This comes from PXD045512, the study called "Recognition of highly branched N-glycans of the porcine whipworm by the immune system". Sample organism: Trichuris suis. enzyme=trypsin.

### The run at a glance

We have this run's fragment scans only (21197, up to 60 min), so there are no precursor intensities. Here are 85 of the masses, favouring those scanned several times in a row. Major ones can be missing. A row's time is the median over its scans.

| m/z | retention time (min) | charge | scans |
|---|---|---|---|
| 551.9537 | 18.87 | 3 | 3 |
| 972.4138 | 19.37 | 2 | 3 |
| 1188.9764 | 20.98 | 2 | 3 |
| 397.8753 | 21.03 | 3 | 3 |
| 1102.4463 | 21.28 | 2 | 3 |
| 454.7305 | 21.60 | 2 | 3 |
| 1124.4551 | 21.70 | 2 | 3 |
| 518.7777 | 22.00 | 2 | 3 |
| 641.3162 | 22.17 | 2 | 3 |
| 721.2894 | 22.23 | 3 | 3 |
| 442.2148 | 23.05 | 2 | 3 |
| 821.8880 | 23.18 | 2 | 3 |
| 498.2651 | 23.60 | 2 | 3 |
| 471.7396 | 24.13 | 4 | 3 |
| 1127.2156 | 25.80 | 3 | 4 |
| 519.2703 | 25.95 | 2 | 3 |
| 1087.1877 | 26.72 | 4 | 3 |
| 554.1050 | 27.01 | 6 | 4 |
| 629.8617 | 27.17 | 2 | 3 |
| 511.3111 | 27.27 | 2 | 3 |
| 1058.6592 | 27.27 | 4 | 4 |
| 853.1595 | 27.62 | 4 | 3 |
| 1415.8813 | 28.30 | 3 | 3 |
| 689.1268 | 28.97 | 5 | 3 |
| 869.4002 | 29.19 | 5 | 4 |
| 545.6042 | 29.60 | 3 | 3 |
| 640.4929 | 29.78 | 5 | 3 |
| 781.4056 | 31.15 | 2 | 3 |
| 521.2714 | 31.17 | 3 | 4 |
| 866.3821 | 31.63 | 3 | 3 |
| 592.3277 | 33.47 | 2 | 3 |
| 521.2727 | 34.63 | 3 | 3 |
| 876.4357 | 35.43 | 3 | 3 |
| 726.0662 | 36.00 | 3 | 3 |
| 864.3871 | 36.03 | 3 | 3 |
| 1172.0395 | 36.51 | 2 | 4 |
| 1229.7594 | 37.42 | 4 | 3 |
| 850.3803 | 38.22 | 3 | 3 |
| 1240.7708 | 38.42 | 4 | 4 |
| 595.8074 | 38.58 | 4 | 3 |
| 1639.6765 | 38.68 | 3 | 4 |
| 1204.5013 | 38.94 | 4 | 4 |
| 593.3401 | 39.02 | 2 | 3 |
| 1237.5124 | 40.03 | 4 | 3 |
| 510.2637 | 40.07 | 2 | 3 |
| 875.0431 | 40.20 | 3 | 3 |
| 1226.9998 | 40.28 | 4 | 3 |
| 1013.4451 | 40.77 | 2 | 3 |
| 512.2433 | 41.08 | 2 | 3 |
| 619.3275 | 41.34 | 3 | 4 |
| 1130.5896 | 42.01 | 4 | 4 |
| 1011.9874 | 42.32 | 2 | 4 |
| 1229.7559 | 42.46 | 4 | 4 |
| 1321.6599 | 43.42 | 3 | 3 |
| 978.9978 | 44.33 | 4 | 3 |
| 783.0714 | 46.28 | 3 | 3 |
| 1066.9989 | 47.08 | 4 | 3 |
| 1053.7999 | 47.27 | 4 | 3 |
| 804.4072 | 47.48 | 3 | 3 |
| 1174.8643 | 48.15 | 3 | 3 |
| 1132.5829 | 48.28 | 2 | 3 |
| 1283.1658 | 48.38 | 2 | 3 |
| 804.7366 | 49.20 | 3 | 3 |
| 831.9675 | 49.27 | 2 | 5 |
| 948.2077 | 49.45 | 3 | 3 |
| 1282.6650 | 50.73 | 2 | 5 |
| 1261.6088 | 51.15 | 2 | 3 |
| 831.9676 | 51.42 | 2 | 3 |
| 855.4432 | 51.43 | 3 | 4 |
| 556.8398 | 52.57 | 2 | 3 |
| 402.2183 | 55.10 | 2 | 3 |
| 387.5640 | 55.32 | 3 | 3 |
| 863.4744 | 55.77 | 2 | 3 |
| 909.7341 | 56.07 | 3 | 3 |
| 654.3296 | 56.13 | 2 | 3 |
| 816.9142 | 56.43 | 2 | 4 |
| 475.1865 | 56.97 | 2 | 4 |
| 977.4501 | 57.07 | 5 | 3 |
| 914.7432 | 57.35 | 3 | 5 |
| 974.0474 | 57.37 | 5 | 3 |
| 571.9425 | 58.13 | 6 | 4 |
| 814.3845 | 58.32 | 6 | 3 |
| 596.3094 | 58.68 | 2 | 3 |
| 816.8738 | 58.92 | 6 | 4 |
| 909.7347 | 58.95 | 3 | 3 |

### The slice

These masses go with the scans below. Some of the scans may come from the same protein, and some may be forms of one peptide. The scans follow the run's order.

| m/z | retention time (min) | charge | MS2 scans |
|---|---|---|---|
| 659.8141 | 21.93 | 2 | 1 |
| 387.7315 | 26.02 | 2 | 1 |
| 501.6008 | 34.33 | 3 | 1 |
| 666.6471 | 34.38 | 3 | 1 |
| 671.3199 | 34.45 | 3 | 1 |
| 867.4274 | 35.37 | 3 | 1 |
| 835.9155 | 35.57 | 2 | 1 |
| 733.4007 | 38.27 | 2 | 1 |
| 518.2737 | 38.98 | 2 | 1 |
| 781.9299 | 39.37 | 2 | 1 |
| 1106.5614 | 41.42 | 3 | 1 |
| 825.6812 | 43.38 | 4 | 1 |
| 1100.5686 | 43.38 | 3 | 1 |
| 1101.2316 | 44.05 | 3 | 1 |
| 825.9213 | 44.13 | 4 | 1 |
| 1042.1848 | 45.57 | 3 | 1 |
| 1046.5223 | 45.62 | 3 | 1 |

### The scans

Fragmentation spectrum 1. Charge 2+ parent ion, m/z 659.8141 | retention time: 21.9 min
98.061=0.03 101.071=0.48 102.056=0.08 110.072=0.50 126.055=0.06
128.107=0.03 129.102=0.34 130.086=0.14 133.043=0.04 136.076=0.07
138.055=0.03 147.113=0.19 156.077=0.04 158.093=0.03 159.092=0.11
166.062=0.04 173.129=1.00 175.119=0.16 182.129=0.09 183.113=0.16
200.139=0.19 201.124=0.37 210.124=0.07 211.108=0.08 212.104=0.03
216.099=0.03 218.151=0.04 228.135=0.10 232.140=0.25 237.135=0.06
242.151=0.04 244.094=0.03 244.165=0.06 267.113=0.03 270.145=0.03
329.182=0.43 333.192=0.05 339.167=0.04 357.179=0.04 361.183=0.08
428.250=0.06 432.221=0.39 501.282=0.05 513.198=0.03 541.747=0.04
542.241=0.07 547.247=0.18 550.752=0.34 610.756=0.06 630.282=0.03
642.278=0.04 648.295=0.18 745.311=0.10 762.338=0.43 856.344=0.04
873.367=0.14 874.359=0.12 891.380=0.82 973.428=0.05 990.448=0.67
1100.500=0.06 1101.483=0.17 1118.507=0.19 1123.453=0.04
Rank 1: SIQVENTDAEGR (confidence 99%)
Explained peaks: a2 at 173.129, y8 at 891.380, y9 at 990.448, imm Q at 101.071, y7 at 762.338, b3 at 329.182, y4 at 432.221, b2 at 201.124, y10-H2O²⁺ at 550.752, y2 at 232.140, y10 at 1118.507, internal QV-CO at 200.139, y6 at 648.295, y5 at 547.247, y10-NH3 at 1101.483, b2-H2O at 183.113, y1 at 175.119, y8-H2O at 873.367, y8-NH3 at 874.359, y7-NH3 at 745.311, internal QV at 228.135, y3 at 361.183, imm E at 102.056, b4 at 428.250, y10-H2O at 1100.500, y9-NH3 at 973.428, internal IQ at 242.151, internal QVE at 357.179, internal QVE-H2O at 339.167, y1-NH3 at 158.093, internal EN at 244.094, y6-H2O at 630.282, internal NT at 216.099

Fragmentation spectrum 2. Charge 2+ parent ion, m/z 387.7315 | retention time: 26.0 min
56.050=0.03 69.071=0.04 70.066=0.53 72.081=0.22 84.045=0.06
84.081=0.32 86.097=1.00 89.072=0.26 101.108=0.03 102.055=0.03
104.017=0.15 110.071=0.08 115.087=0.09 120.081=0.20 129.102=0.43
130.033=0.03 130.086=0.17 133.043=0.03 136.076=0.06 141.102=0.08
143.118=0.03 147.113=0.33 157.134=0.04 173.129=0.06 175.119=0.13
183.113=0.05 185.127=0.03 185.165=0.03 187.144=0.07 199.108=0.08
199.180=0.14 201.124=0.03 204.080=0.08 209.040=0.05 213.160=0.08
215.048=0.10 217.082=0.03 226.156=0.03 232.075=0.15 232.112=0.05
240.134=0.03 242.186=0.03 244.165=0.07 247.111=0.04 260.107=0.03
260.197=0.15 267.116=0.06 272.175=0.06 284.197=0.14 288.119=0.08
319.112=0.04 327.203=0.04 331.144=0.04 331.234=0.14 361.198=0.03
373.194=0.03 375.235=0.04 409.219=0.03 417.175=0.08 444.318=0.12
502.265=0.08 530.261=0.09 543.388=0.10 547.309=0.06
Rank 1: AC(+57.02)VLALK (confidence 99%)
Explained peaks: imm L/I at 86.097, y1-H2O at 129.102, y1 at 147.113, imm K-NH3 at 84.081, imm V at 72.081, y1-NH3 at 130.086, b2 at 232.075, y2 at 260.197, internal VLA at 284.197, y3 at 331.234, y4 at 444.318, y5 at 543.388, a2 at 204.080, b3 at 331.144, y2-H2O at 242.186, imm K at 101.108, imm C(cam) at 133.043

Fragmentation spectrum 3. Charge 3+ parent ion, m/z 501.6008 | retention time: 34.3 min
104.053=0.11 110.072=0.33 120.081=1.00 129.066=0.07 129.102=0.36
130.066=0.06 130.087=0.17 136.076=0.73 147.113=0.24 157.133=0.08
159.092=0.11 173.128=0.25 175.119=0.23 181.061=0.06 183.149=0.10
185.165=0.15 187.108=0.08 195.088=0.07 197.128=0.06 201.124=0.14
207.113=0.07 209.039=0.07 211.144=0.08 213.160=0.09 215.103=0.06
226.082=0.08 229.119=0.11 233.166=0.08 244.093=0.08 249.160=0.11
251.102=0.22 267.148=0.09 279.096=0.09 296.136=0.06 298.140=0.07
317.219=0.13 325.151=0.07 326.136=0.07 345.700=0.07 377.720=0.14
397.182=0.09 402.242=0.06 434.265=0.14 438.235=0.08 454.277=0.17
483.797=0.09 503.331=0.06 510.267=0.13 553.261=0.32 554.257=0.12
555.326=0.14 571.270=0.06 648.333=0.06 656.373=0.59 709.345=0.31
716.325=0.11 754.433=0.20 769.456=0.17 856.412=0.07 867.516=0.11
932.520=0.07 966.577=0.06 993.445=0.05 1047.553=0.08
Rank 1: QDVLDYITTHGIK (confidence 99%)
Explained peaks: imm Y at 136.076, y6 at 656.373, y1-H2O at 129.102, imm H at 110.072, b5-H2O at 553.261, y1 at 147.113, y1-NH3 at 130.087, y7 at 769.456, y4 at 454.277, y5 at 555.326, y3 at 317.219, b6-H2O at 716.325, internal TTHG at 397.182, y9 at 1047.553, b4-H2O at 438.235, b2-H2O at 226.082, b2 at 244.093, y8 at 932.520, b3-H2O at 325.151, b3-NH3 at 326.136, internal THG at 296.136, b5 at 571.270

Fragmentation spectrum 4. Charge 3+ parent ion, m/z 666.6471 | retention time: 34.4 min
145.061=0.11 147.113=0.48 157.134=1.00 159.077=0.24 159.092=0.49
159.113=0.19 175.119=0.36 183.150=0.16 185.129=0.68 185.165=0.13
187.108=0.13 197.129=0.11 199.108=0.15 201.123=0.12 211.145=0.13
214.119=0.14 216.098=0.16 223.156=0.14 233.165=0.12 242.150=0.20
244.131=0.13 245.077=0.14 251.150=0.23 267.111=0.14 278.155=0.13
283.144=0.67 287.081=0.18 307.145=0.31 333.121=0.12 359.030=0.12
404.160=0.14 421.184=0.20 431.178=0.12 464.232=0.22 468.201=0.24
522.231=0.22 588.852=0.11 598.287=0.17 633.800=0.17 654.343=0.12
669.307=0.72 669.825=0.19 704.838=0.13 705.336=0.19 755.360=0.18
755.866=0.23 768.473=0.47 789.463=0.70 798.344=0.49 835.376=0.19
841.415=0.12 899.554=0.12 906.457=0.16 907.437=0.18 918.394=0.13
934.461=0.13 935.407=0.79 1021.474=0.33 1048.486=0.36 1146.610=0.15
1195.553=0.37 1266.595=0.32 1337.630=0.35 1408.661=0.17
Rank 1: LAGSC(+57.02)TAAAFLHEFTNC(+57.02)K (confidence 99%)
Explained peaks: a2 at 157.134, y7 at 935.407, y5 at 669.307, b2 at 185.129, y6 at 798.344, y1 at 147.113, y9 at 1195.553, y8 at 1048.486, y11 at 1337.630, y10 at 1266.595, y2 at 307.145, y7²⁺ at 468.201, internal LH at 251.150, y13²⁺+i at 755.866, y4 at 522.231, y3 at 421.184, b3 at 242.150, y14²⁺ at 835.376, y12²⁺+i at 705.336, y13²⁺ at 755.360, y12 at 1408.661, y9²⁺ at 598.287, y10²⁺ at 633.800, internal TN at 216.098, y3-NH3 at 404.160, internal HE at 267.111, internal LH-CO at 223.156, internal AAA at 214.119, internal TAA at 244.131, y12²⁺ at 704.838, internal C(+57.02)TA at 333.121, internal GS at 145.061

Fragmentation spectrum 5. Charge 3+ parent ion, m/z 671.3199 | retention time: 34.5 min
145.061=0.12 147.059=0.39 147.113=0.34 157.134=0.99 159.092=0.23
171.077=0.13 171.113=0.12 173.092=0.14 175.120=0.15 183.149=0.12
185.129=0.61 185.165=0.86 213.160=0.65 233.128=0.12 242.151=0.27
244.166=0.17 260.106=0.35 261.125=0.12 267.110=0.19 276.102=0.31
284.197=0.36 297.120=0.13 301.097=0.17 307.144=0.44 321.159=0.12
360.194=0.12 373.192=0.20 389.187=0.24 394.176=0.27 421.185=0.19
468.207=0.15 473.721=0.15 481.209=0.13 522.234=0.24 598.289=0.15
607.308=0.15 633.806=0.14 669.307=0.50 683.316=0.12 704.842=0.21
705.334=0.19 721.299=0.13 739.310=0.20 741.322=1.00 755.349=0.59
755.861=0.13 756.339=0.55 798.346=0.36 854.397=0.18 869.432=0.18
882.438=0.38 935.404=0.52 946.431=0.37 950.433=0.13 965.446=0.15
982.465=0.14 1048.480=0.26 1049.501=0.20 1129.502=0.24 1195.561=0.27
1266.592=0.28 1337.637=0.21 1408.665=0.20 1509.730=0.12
Compared with scan 4, this peptide measures about 14.02 Da heavier. Recurring here: that scan's y9, y9²⁺, y10, y10²⁺, y11, y12, y12²⁺ and y13²⁺.
Rank 1: LAGSC(+71.04)TAAAFLHEFTNC(+57.02)K (confidence 70%)
Explained peaks: a2 at 157.134, b2 at 185.129, y13²⁺ at 755.349, y7 at 935.404, y5 at 669.307, y2 at 307.144, b10-H2O at 946.431, y6 at 798.346, y1 at 147.113, internal C(+71.04)T at 276.102, y10 at 1266.592, y9 at 1195.561, b3 at 242.151, y8 at 1048.480, y4 at 522.234, y12²⁺ at 704.842, y11 at 1337.637, y12 at 1408.665, internal HE at 267.110, y3 at 421.185, y9²⁺ at 598.289, y7²⁺ at 468.207, y10²⁺ at 633.806, internal TA at 173.092, y13 at 1509.730, internal GS at 145.061

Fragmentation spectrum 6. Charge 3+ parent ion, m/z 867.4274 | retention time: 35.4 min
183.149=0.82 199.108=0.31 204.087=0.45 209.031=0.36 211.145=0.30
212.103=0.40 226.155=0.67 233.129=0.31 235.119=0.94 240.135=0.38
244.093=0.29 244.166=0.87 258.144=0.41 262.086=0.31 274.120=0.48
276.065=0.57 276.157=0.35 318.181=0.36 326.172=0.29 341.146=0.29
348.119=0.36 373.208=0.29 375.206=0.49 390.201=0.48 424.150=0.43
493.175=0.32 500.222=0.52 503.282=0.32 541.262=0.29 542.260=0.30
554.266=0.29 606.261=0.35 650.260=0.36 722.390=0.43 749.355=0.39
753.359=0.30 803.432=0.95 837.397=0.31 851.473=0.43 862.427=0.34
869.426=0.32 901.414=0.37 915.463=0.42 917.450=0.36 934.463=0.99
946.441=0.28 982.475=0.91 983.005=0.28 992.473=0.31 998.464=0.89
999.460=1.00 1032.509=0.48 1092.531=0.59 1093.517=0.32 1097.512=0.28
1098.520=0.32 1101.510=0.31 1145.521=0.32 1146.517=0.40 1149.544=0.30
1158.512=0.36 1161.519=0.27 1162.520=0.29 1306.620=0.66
Rank 1: TSIPHGYLSTHVDVTEIVNEMEK with an M+1 precursor (confidence 85%)
Explained peaks: y11 at 1306.620, y9 at 1092.531, b19²⁺ at 1032.509, y2-H2O at 258.144, y6 at 749.355, y2 at 276.157, y7 at 862.427, b16²⁺ at 869.426, y20²⁺ at 1149.544

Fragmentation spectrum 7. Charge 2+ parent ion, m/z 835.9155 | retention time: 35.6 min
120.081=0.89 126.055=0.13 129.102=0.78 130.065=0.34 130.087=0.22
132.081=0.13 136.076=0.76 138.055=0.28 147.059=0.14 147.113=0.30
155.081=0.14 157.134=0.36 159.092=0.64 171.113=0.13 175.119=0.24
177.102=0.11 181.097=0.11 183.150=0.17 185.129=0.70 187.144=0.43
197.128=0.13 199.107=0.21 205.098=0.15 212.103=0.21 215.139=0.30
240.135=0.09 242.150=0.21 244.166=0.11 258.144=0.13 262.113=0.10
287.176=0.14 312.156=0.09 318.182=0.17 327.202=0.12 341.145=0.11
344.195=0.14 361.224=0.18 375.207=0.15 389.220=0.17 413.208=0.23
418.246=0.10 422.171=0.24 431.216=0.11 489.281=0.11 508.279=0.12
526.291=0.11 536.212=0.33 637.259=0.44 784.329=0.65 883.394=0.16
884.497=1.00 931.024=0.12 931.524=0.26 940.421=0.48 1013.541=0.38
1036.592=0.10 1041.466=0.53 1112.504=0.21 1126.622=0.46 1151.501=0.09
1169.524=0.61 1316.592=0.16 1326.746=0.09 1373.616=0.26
Rank 1: IALGFGATGVFTNC(+57.02)DK (confidence 99%)
Explained peaks: imm F at 120.081, y1-H2O at 129.102, b2 at 185.129, y6 at 784.329, y11 at 1169.524, y9 at 1041.466, y8 at 940.421, y5 at 637.259, a2 at 157.134, y4 at 536.212, y1 at 147.113, y13 at 1373.616, y3 at 422.171, y1-NH3 at 130.087, internal ALG at 242.150, y10 at 1112.504, internal LGF at 318.182, internal ALGF at 389.220, y12 at 1316.592, y7 at 883.394, internal TGV at 258.144, internal TGV-H2O at 240.135

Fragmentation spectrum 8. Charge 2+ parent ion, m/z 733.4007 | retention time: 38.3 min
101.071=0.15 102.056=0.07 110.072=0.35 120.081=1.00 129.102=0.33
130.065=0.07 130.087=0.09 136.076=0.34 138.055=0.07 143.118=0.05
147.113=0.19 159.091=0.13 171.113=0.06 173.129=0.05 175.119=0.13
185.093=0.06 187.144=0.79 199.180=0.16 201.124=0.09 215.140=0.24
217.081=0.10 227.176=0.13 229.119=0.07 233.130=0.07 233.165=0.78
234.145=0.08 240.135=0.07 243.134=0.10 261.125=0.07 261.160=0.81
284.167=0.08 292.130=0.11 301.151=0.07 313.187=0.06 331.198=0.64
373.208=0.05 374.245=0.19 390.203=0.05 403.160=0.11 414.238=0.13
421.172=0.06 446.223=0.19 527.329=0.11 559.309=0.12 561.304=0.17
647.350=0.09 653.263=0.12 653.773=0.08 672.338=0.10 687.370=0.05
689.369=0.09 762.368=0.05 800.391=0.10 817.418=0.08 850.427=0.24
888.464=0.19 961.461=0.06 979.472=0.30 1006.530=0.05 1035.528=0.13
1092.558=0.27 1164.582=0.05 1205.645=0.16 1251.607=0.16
Rank 1: FLLLEYQIDPSK (confidence 99%)
Explained peaks: imm F at 120.081, b2 at 261.160, a2 at 233.165, y3 at 331.198, imm Y at 136.076, y1-H2O at 129.102, y8 at 979.472, y9 at 1092.558, y7 at 850.427, internal LE-CO at 215.140, y4 at 446.223, y1 at 147.113, b3 at 374.245, internal LL-CO at 199.180, y10 at 1205.645, imm Q at 101.071, internal LL at 227.176, y5 at 559.309, internal EYQ-H2O at 403.160, internal YQ at 292.130, internal LE at 243.134, internal ID-CO at 201.124, y1-NH3 at 130.087, y2 at 234.145, imm E at 102.056, internal ID at 229.119, y8-H2O at 961.461, internal EYQ at 421.172, internal PS at 185.093, y3-H2O at 313.187, y6 at 687.370

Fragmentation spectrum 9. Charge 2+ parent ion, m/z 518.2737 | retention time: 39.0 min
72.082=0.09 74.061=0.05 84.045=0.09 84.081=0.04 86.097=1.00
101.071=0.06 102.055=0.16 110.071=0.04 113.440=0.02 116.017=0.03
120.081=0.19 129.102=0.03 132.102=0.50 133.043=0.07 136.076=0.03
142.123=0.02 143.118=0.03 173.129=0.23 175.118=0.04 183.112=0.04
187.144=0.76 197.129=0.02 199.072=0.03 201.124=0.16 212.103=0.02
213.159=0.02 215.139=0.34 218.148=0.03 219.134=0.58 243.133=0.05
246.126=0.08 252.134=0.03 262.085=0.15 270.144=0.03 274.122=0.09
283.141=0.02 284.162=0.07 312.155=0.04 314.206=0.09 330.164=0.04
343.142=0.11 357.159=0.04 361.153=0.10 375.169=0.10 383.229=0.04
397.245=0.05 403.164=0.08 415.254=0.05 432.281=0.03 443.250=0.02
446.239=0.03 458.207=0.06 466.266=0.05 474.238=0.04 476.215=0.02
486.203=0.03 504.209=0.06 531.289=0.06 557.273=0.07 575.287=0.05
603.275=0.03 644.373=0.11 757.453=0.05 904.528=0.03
Rank 1: TIVTC(+57.02)LESL (confidence 95%)
Explained peaks: imm L/I at 86.097, a2 at 187.144, y2 at 219.134, y1 at 132.102, b2 at 215.139, y2-H2O at 201.124, imm E at 102.055, internal TC(+57.02) at 262.085, internal VTC(+57.02)-H2O at 343.142, internal TC(+57.02)L at 375.169, internal VTC(+57.02) at 361.153, imm V at 72.082, internal C(+57.02)L at 274.122, imm E-H2O at 84.045, b3 at 314.206, internal C(+57.02)LE at 403.164, internal C(+57.02)L-CO at 246.126, b5-H2O at 557.273, imm C(cam) at 133.043, internal TC(+57.02)LE at 504.209, b5 at 575.287, internal LE at 243.133, b4 at 415.254, b4-H2O at 397.245, a1 at 74.061, y3-H2O at 330.164, internal IVTC(+57.02) at 474.238, internal TC(+57.02)L-H2O at 357.159, y5-H2O at 603.275, y4-H2O at 443.250, b2-H2O at 197.129, internal IV at 213.159
Likely co-fragmented peptide: NPAPGTIFLLENLR, 3+, precursor 518.96. Ions: y1 at 175.118, b2 at 212.103, b3 at 283.141, y4 at 531.289, y5 at 644.373, y6 at 757.453, y7 at 904.528

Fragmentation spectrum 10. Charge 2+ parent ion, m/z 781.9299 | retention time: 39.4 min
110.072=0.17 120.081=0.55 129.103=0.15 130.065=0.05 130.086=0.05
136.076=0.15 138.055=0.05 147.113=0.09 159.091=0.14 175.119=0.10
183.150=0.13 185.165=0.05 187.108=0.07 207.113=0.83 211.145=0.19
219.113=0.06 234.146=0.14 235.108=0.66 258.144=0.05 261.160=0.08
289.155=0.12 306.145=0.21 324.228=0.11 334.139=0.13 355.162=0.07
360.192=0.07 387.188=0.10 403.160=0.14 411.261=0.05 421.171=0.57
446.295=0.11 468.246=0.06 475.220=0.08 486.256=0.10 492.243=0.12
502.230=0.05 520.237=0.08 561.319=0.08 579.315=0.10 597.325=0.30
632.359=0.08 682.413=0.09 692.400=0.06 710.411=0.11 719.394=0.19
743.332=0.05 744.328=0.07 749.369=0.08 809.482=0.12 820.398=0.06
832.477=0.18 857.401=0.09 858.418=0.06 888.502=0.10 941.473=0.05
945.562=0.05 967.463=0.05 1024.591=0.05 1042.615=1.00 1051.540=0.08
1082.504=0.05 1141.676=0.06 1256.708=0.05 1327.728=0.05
Rank 1: SFADVPLLSADLVSK with an M+1 precursor (confidence 99%)
Explained peaks: y10 at 1042.615, a2 at 207.113, b2 at 235.108, b4 at 421.171, imm F at 120.081, internal PLLSAD at 597.325, b3 at 306.145, y7 at 719.394, internal PL at 211.145, y8 at 832.477, y1-H2O at 129.103, b4-H2O at 403.160, y2 at 234.146, internal PL-CO at 183.150, internal FAD at 334.139, a5 at 492.243, y4 at 446.295, internal PLL at 324.228, internal LSAD at 387.188, y1 at 147.113, y6 at 632.359, y5 at 561.319, b5 at 520.237, internal VS at 187.108, y11 at 1141.676, internal FA at 219.113, internal PLLS at 411.261, y9 at 945.562, b5-H2O at 502.230, y12 at 1256.708, y1-NH3 at 130.086, y13 at 1327.728, y10-H2O at 1024.591

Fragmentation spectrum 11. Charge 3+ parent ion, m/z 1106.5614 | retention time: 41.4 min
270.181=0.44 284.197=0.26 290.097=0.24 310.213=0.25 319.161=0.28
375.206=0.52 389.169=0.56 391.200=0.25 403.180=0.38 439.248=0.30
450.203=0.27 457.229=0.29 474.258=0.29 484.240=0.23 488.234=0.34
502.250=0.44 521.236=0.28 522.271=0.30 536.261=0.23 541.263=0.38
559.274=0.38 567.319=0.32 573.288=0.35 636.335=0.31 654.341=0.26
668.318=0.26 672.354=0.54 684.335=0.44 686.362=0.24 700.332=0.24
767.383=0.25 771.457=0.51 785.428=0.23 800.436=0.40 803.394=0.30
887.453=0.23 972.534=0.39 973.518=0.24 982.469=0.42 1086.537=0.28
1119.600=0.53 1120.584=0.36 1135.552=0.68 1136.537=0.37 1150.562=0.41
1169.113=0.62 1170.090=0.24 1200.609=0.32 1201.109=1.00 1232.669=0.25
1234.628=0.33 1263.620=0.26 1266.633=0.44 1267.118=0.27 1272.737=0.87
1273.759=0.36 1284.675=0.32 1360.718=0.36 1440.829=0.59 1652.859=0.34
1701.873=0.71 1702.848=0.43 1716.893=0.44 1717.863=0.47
Rank 1: LSSDVVALMPLVENMPGGGAVKPGDVVFAM(+15.99)N(+0.98)GK with an M+1 precursor (confidence 45%) or LSSDVVALMPLVEN(+0.98)MPGGGAVKPGDVVFAM(+15.99)NGK with an M+1 precursor (confidence 10%)
Explained peaks, assuming the first: y24²⁺ at 1201.109, b7 at 672.354, y18 at 1717.863, y25²⁺ at 1266.633, b5 at 502.250, b4 at 403.180, y13-H2O at 1360.718, a5 at 474.258, y3 at 319.161, b7-H2O at 654.341, b8 at 785.428, b5-H2O at 484.240

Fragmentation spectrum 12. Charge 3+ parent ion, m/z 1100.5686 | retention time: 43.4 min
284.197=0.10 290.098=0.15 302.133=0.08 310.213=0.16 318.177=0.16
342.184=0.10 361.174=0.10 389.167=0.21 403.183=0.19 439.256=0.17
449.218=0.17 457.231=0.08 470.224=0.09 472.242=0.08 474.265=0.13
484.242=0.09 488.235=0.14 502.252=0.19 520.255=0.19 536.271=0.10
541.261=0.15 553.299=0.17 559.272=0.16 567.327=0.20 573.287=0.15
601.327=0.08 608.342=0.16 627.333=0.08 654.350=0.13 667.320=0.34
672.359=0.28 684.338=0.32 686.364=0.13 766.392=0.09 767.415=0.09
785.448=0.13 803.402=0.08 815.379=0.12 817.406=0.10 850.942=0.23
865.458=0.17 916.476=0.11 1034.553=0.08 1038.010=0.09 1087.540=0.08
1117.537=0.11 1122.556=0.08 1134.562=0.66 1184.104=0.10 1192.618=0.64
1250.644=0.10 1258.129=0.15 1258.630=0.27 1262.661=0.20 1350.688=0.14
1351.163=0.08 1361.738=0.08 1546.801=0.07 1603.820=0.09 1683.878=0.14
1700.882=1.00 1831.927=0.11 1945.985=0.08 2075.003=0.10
Rank 1: LSSDVVALMPLVENMPGGGAVKPGDVVFAMNGK (confidence 99%)
Explained peaks: y18 at 1700.882, y11 at 1134.562, y24²⁺ at 1192.618, y6 at 667.320, internal PLVENM at 684.338, b7 at 672.359, b26-H2O²⁺ at 1258.630, y18²⁺ at 850.942, internal SSDV at 389.167, y12 at 1262.661, b4 at 403.183, b5 at 502.252, y5 at 520.255, y8 at 865.458, y4 at 449.218, internal PLVEN at 553.299, internal PLVE at 439.256, y11-NH3²⁺ at 559.272, internal PLV at 310.213, y3 at 318.177, internal SSD at 290.098, y25²⁺ at 1258.129, y18-NH3 at 1683.878, b7-H2O at 654.350, b8 at 785.448, y11-NH3 at 1117.537, y19 at 1831.927, b9 at 916.476, internal VAL at 284.197, y21 at 2075.003, y24-NH3²⁺ at 1184.104, internal LMP at 342.184, y21²⁺ at 1038.010, y17 at 1603.820, b5-H2O at 484.242, y7 at 766.392, y20 at 1945.985, y22²⁺ at 1087.540, b6 at 601.327, y13 at 1361.738, internal SDV at 302.133, y16 at 1546.801

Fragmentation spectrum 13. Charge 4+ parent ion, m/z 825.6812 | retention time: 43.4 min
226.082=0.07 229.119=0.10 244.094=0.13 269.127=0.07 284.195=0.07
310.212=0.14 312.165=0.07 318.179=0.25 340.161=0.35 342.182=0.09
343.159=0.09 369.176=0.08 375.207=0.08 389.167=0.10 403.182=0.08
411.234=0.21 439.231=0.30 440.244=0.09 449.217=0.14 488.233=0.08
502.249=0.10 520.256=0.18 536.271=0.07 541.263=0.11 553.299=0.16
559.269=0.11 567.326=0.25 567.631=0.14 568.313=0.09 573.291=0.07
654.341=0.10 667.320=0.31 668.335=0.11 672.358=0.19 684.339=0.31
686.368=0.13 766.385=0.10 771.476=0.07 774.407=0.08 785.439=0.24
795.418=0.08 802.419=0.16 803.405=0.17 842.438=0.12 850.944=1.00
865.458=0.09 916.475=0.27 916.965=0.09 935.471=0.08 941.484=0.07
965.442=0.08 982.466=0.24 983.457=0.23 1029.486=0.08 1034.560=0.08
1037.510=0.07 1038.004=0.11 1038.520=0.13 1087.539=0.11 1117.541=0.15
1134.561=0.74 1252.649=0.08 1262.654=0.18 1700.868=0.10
Same neutral mass as scan 12, at another charge and at about the same time. Shared peaks include scan 12's y7, y8, y11, y12, y18, y18²⁺, y21²⁺ and y22²⁺.
Rank 1: LSSDVVALMPLVENMPGGGAVKPGDVVFAMNGK (confidence 90%)
Explained peaks: y18²⁺ at 850.944, y11 at 1134.561, internal PGGGA at 340.161, y6 at 667.320, internal PLVENM at 684.339, internal PGGGAV at 439.231, b9 at 916.475, y3 at 318.179, b8 at 785.439, b7 at 672.358, y12 at 1262.654, y5 at 520.256, internal PLVEN at 553.299, y17²⁺ at 802.419, y11-NH3 at 1117.541, y18³⁺ at 567.631, y4 at 449.217, internal PLV at 310.212, internal EN at 244.094, y18-NH3²⁺ at 842.438, y22²⁺ at 1087.539, y11-NH3²⁺ at 559.269, y21²⁺ at 1038.004, b7-H2O at 654.341, internal SSDV at 389.167, y18 at 1700.868, y7 at 766.385, internal VE at 229.119, b5 at 502.249, internal LMP at 342.182, y8 at 865.458, internal VEN at 343.159, y21-NH3²⁺ at 1029.486, y24³⁺ at 795.418, internal PGDV at 369.176, b4 at 403.182, internal EN-H2O at 226.082, y10 at 1037.510, internal VAL at 284.195

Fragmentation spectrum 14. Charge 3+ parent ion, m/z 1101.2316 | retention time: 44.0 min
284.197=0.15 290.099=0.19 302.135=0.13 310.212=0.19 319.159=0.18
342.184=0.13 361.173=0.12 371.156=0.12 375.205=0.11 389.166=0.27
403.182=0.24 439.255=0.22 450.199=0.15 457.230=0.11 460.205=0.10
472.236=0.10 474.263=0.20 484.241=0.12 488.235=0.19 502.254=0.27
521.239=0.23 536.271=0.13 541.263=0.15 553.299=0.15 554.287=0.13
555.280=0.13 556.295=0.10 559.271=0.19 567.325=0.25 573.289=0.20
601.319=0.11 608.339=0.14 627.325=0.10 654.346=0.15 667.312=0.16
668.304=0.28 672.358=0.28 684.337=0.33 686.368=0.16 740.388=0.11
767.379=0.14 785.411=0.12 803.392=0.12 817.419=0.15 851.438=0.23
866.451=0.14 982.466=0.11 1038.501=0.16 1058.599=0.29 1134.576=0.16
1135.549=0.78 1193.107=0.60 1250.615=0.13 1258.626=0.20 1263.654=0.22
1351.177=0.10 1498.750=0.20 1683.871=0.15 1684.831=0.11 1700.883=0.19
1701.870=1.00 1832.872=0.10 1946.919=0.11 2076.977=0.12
Rank 1: LSSDVVALMPLVENMPGGGAVKPGDVVFAMN(+0.98)GK with an M+1 precursor (confidence 85%)
Explained peaks: y18 at 1701.870, y11 at 1135.549, y24²⁺ at 1193.107, internal PLVENM at 684.337, b7 at 672.358, y6 at 668.304, b5 at 502.254, internal SSDV at 389.166, b4 at 403.182, y18²⁺ at 851.438, y5 at 521.239, internal PLVE at 439.255, y12 at 1263.654, y30-NH3²⁺ at 1498.750, y25²⁺ at 1258.626, internal SSD at 290.099, y11-H2O²⁺ at 559.271, internal PLV at 310.212, y3 at 319.159, y10 at 1038.501, y4 at 450.199, internal PLVEN at 553.299, internal VAL at 284.197, y18-H2O at 1683.871, b7-H2O at 654.346, y8 at 866.451, y7 at 767.379, internal LMP at 342.184, y3-NH3 at 302.135, b5-H2O at 484.241, y18-NH3 at 1684.831, b6 at 601.319, y20 at 1946.919, y19 at 1832.872

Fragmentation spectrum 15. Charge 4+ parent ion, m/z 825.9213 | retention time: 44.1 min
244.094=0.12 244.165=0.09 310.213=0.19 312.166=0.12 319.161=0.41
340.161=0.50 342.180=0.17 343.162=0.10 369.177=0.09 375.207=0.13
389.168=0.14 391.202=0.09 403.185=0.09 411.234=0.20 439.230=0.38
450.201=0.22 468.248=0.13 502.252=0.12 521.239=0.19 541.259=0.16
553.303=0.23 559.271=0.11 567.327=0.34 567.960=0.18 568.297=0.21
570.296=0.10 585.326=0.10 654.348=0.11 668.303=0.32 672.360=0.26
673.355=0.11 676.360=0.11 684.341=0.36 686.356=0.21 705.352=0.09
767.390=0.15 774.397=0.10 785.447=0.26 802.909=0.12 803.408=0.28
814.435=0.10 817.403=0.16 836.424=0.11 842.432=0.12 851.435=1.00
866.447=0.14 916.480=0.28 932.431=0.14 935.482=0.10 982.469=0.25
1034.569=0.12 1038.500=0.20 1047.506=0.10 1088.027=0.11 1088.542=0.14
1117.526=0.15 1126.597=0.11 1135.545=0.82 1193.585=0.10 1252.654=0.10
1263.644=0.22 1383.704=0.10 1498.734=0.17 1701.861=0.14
Against scan 13, this peptide measures about 0.96 Da heavier. The peaks in common include scan 13's b4, b5, b7, b8 and b9. Shifted by that mass, divided by the ion's charge: scan 13's y11 to 1135.545, y17²⁺ to 802.909, y18 to 1701.861, y18²⁺ to 851.435, y18³⁺ to 567.960.
Rank 1: LSSDVVALMPLVENMPGGGAVKPGDVVFAMN(+0.98)GK (confidence 95%)
Explained peaks: y18²⁺ at 851.435, y11 at 1135.545, internal PGGGA at 340.161, y3 at 319.161, internal PGGGAV at 439.230, internal PLVENM at 684.341, y6 at 668.303, b9 at 916.480, b7 at 672.360, b8 at 785.447, y12 at 1263.644, y4 at 450.201, y18³⁺+i at 568.297, y10 at 1038.500, internal PLV at 310.213, y5 at 521.239, y18³⁺ at 567.960, y30-NH3²⁺ at 1498.734, y11-H2O at 1117.526, y8 at 866.447, y18 at 1701.861, internal SSDV at 389.168, internal PGDVV at 468.248, internal EN at 244.094, y18-H2O²⁺ at 842.432, y17²⁺ at 802.909, b5 at 502.252, b7-H2O at 654.348, y11-H2O²⁺ at 559.271, y22²⁺ at 1088.027, y13-NH3²⁺ at 673.355, internal VEN at 343.162, y16²⁺ at 774.397, b4 at 403.185, internal PGDV at 369.177

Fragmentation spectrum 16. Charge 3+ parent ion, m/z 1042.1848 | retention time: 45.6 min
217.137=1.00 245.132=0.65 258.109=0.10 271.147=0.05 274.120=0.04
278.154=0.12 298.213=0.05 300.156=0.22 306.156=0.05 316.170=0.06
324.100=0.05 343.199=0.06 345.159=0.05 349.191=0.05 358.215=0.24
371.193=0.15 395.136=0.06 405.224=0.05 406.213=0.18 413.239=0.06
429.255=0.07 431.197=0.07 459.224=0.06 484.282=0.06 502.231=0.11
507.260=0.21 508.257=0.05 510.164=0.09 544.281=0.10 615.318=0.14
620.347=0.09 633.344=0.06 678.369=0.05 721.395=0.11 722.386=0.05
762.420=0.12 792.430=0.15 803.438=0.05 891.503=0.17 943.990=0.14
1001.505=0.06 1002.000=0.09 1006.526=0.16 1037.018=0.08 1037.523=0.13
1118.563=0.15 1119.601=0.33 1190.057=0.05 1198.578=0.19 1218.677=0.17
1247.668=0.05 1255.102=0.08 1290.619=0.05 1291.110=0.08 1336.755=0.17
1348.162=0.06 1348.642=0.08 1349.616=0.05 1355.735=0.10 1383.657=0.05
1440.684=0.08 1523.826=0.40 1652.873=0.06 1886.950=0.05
Rank 1: MILADALC(+57.02)YADSFEPAHVIDVATLTGAMK with an M+1 precursor (confidence 99%)
Explained peaks: a2 at 217.137, b2 at 245.132, y15 at 1523.826, y11 at 1119.601, b3 at 358.215, internal LAD at 300.156, y5 at 507.260, y22²⁺ at 1198.578, y4 at 406.213, y12 at 1218.677, y9 at 891.503, y10 at 1006.526, y21²⁺ at 1118.563, internal LADA at 371.193, y8 at 792.430, b6 at 615.318, y18²⁺ at 943.990, y20²⁺+i at 1037.523, y15²⁺ at 762.420, y2 at 278.154, y7 at 721.395, y13 at 1355.735, internal ADA at 258.109, b5 at 544.281, y6 at 620.347, internal C(+57.02)YAD at 510.164, y19²⁺+i at 1002.000, y20²⁺ at 1037.018, y24²⁺+i at 1291.110, y23²⁺ at 1255.102, b4 at 429.255, y19²⁺ at 1001.505, internal ILAD at 413.239, internal LTGA at 343.199, y16 at 1652.873, y25²⁺ at 1348.162, internal C(+57.02)YA at 395.136, y3 at 349.191, internal PAHV at 405.224, internal C(+57.02)Y at 324.100, y26²⁺ at 1383.657, y22-NH3²⁺ at 1190.057, y18 at 1886.950, internal PAH at 306.156, internal ALC(+57.02) at 345.159, y13²⁺ at 678.369, y24²⁺ at 1290.619, internal ILA at 298.213, internal LC(+57.02) at 274.120

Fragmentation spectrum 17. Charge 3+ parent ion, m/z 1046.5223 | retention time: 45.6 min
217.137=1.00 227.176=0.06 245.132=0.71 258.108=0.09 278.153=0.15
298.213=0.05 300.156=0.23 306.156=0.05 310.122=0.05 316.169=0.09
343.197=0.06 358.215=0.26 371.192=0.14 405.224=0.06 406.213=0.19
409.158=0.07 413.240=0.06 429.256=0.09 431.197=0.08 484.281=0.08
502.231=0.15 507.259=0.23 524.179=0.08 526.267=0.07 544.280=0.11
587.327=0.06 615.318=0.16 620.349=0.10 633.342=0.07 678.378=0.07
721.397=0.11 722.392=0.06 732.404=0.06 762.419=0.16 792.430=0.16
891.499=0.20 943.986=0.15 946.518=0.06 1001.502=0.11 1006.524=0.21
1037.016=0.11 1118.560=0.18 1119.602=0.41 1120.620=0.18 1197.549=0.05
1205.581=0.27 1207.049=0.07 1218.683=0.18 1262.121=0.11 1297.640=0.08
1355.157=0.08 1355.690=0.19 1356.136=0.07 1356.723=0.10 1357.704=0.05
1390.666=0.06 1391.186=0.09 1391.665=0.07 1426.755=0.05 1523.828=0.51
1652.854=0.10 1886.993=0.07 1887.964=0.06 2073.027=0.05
Rank 1: MILADALC(+71.04)YADSFEPAHVIDVATLTGAMK (confidence 90%)
Explained peaks: a2 at 217.137, b2 at 245.132, y15 at 1523.828, y11 at 1119.602, y22²⁺ at 1205.581, b3 at 358.215, internal LAD at 300.156, y5 at 507.259, y10 at 1006.524, y9 at 891.499, y4 at 406.213, y21²⁺ at 1118.560, y12 at 1218.683, y8 at 792.430, b6 at 615.318, y15²⁺ at 762.419, y18²⁺ at 943.986, y2 at 278.153, internal LADA at 371.192, y20²⁺ at 1037.016, y23²⁺ at 1262.121, y19²⁺ at 1001.502, y7 at 721.397, b5 at 544.280, y16 at 1652.854, y6 at 620.349, internal ADA at 258.108, b4 at 429.256, y24²⁺ at 1297.640, y25²⁺ at 1355.157, internal C(+71.04)YAD at 524.179, b5-H2O at 526.267, internal C(+71.04)YA at 409.158, y18 at 1886.993, y13²⁺ at 678.378, internal ILAD at 413.240, a6 at 587.327, internal LTGA at 343.197, internal PAHV at 405.224, internal IL at 227.176, y26²⁺ at 1390.666, internal ILA at 298.213, y20 at 2073.027, internal PAH at 306.156, y14 at 1426.755

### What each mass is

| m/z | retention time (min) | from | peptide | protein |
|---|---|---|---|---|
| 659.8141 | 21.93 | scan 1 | SIQVENTDAEGR | Cytosol aminopeptidase (A0A085N9C7) |
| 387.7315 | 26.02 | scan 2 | AC(+57.02)VLALK | Peripheral subunit-binding (PSBD) domain-containing protein (A0A085M8H8) |
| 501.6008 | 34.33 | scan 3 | QDVLDYITTHGIK | Peripheral subunit-binding (PSBD) domain-containing protein (A0A085M8H8) |
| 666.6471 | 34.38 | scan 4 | LAGSC(+57.02)TAAAFLHEFTNC(+57.02)K | Cytosol aminopeptidase (A0A085N9C7) |
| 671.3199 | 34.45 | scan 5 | LAGSC(+71.04)TAAAFLHEFTNC(+57.02)K (uncertain) | Cytosol aminopeptidase (A0A085N9C7), if the peptide is right |
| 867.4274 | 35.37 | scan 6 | TSIPHGYLSTHVDVTEIVNEMEK with an M+1 precursor | Peripheral subunit-binding (PSBD) domain-containing protein (A0A085M8H8) |
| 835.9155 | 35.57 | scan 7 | IALGFGATGVFTNC(+57.02)DK | Cytosol aminopeptidase (A0A085N9C7) |
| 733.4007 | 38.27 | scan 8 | FLLLEYQIDPSK | Peripheral subunit-binding (PSBD) domain-containing protein (A0A085M8H8) |
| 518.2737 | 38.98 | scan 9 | TIVTC(+57.02)LESL | Cytosol aminopeptidase (A0A085N9C7) |
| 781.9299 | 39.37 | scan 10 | SFADVPLLSADLVSK with an M+1 precursor | Peripheral subunit-binding (PSBD) domain-containing protein (A0A085M8H8) |
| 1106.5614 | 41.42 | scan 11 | LSSDVVALMPLVENMPGGGAVKPGDVVFAM(+15.99)N(+0.98)GK with an M+1 precursor (only a guess) | Cytosol aminopeptidase (A0A085N9C7), if the peptide is right |
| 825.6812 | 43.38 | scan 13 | LSSDVVALMPLVENMPGGGAVKPGDVVFAMNGK | Cytosol aminopeptidase (A0A085N9C7) |
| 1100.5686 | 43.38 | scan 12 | LSSDVVALMPLVENMPGGGAVKPGDVVFAMNGK | Cytosol aminopeptidase (A0A085N9C7) |
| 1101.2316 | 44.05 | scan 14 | LSSDVVALMPLVENMPGGGAVKPGDVVFAMN(+0.98)GK with an M+1 precursor | Cytosol aminopeptidase (A0A085N9C7) |
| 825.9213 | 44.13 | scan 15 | LSSDVVALMPLVENMPGGGAVKPGDVVFAMN(+0.98)GK | Cytosol aminopeptidase (A0A085N9C7) |
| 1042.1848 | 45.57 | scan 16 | MILADALC(+57.02)YADSFEPAHVIDVATLTGAMK with an M+1 precursor | Cytosol aminopeptidase (A0A085N9C7) |
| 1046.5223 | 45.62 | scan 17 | MILADALC(+71.04)YADSFEPAHVIDVATLTGAMK | Cytosol aminopeptidase (A0A085N9C7) |

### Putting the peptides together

- Scans 1, 4, 7, 9, 12, 13, 14, 15, 16 and 17: 6 peptides of Cytosol aminopeptidase (M514_00776, A0A085N9C7). These scans cover residues 507-596, 643-660 and 691-699 of its 699 residues. Scans 5 and 11 may belong here too.
- Scans 2, 3, 6, 8 and 10: 5 peptides of Peripheral subunit-binding (PSBD) domain-containing protein (M513_05630, A0A085M8H8). These scans cover residues 48-59, 72-84, 110-147 and 164-170 of its 323 residues.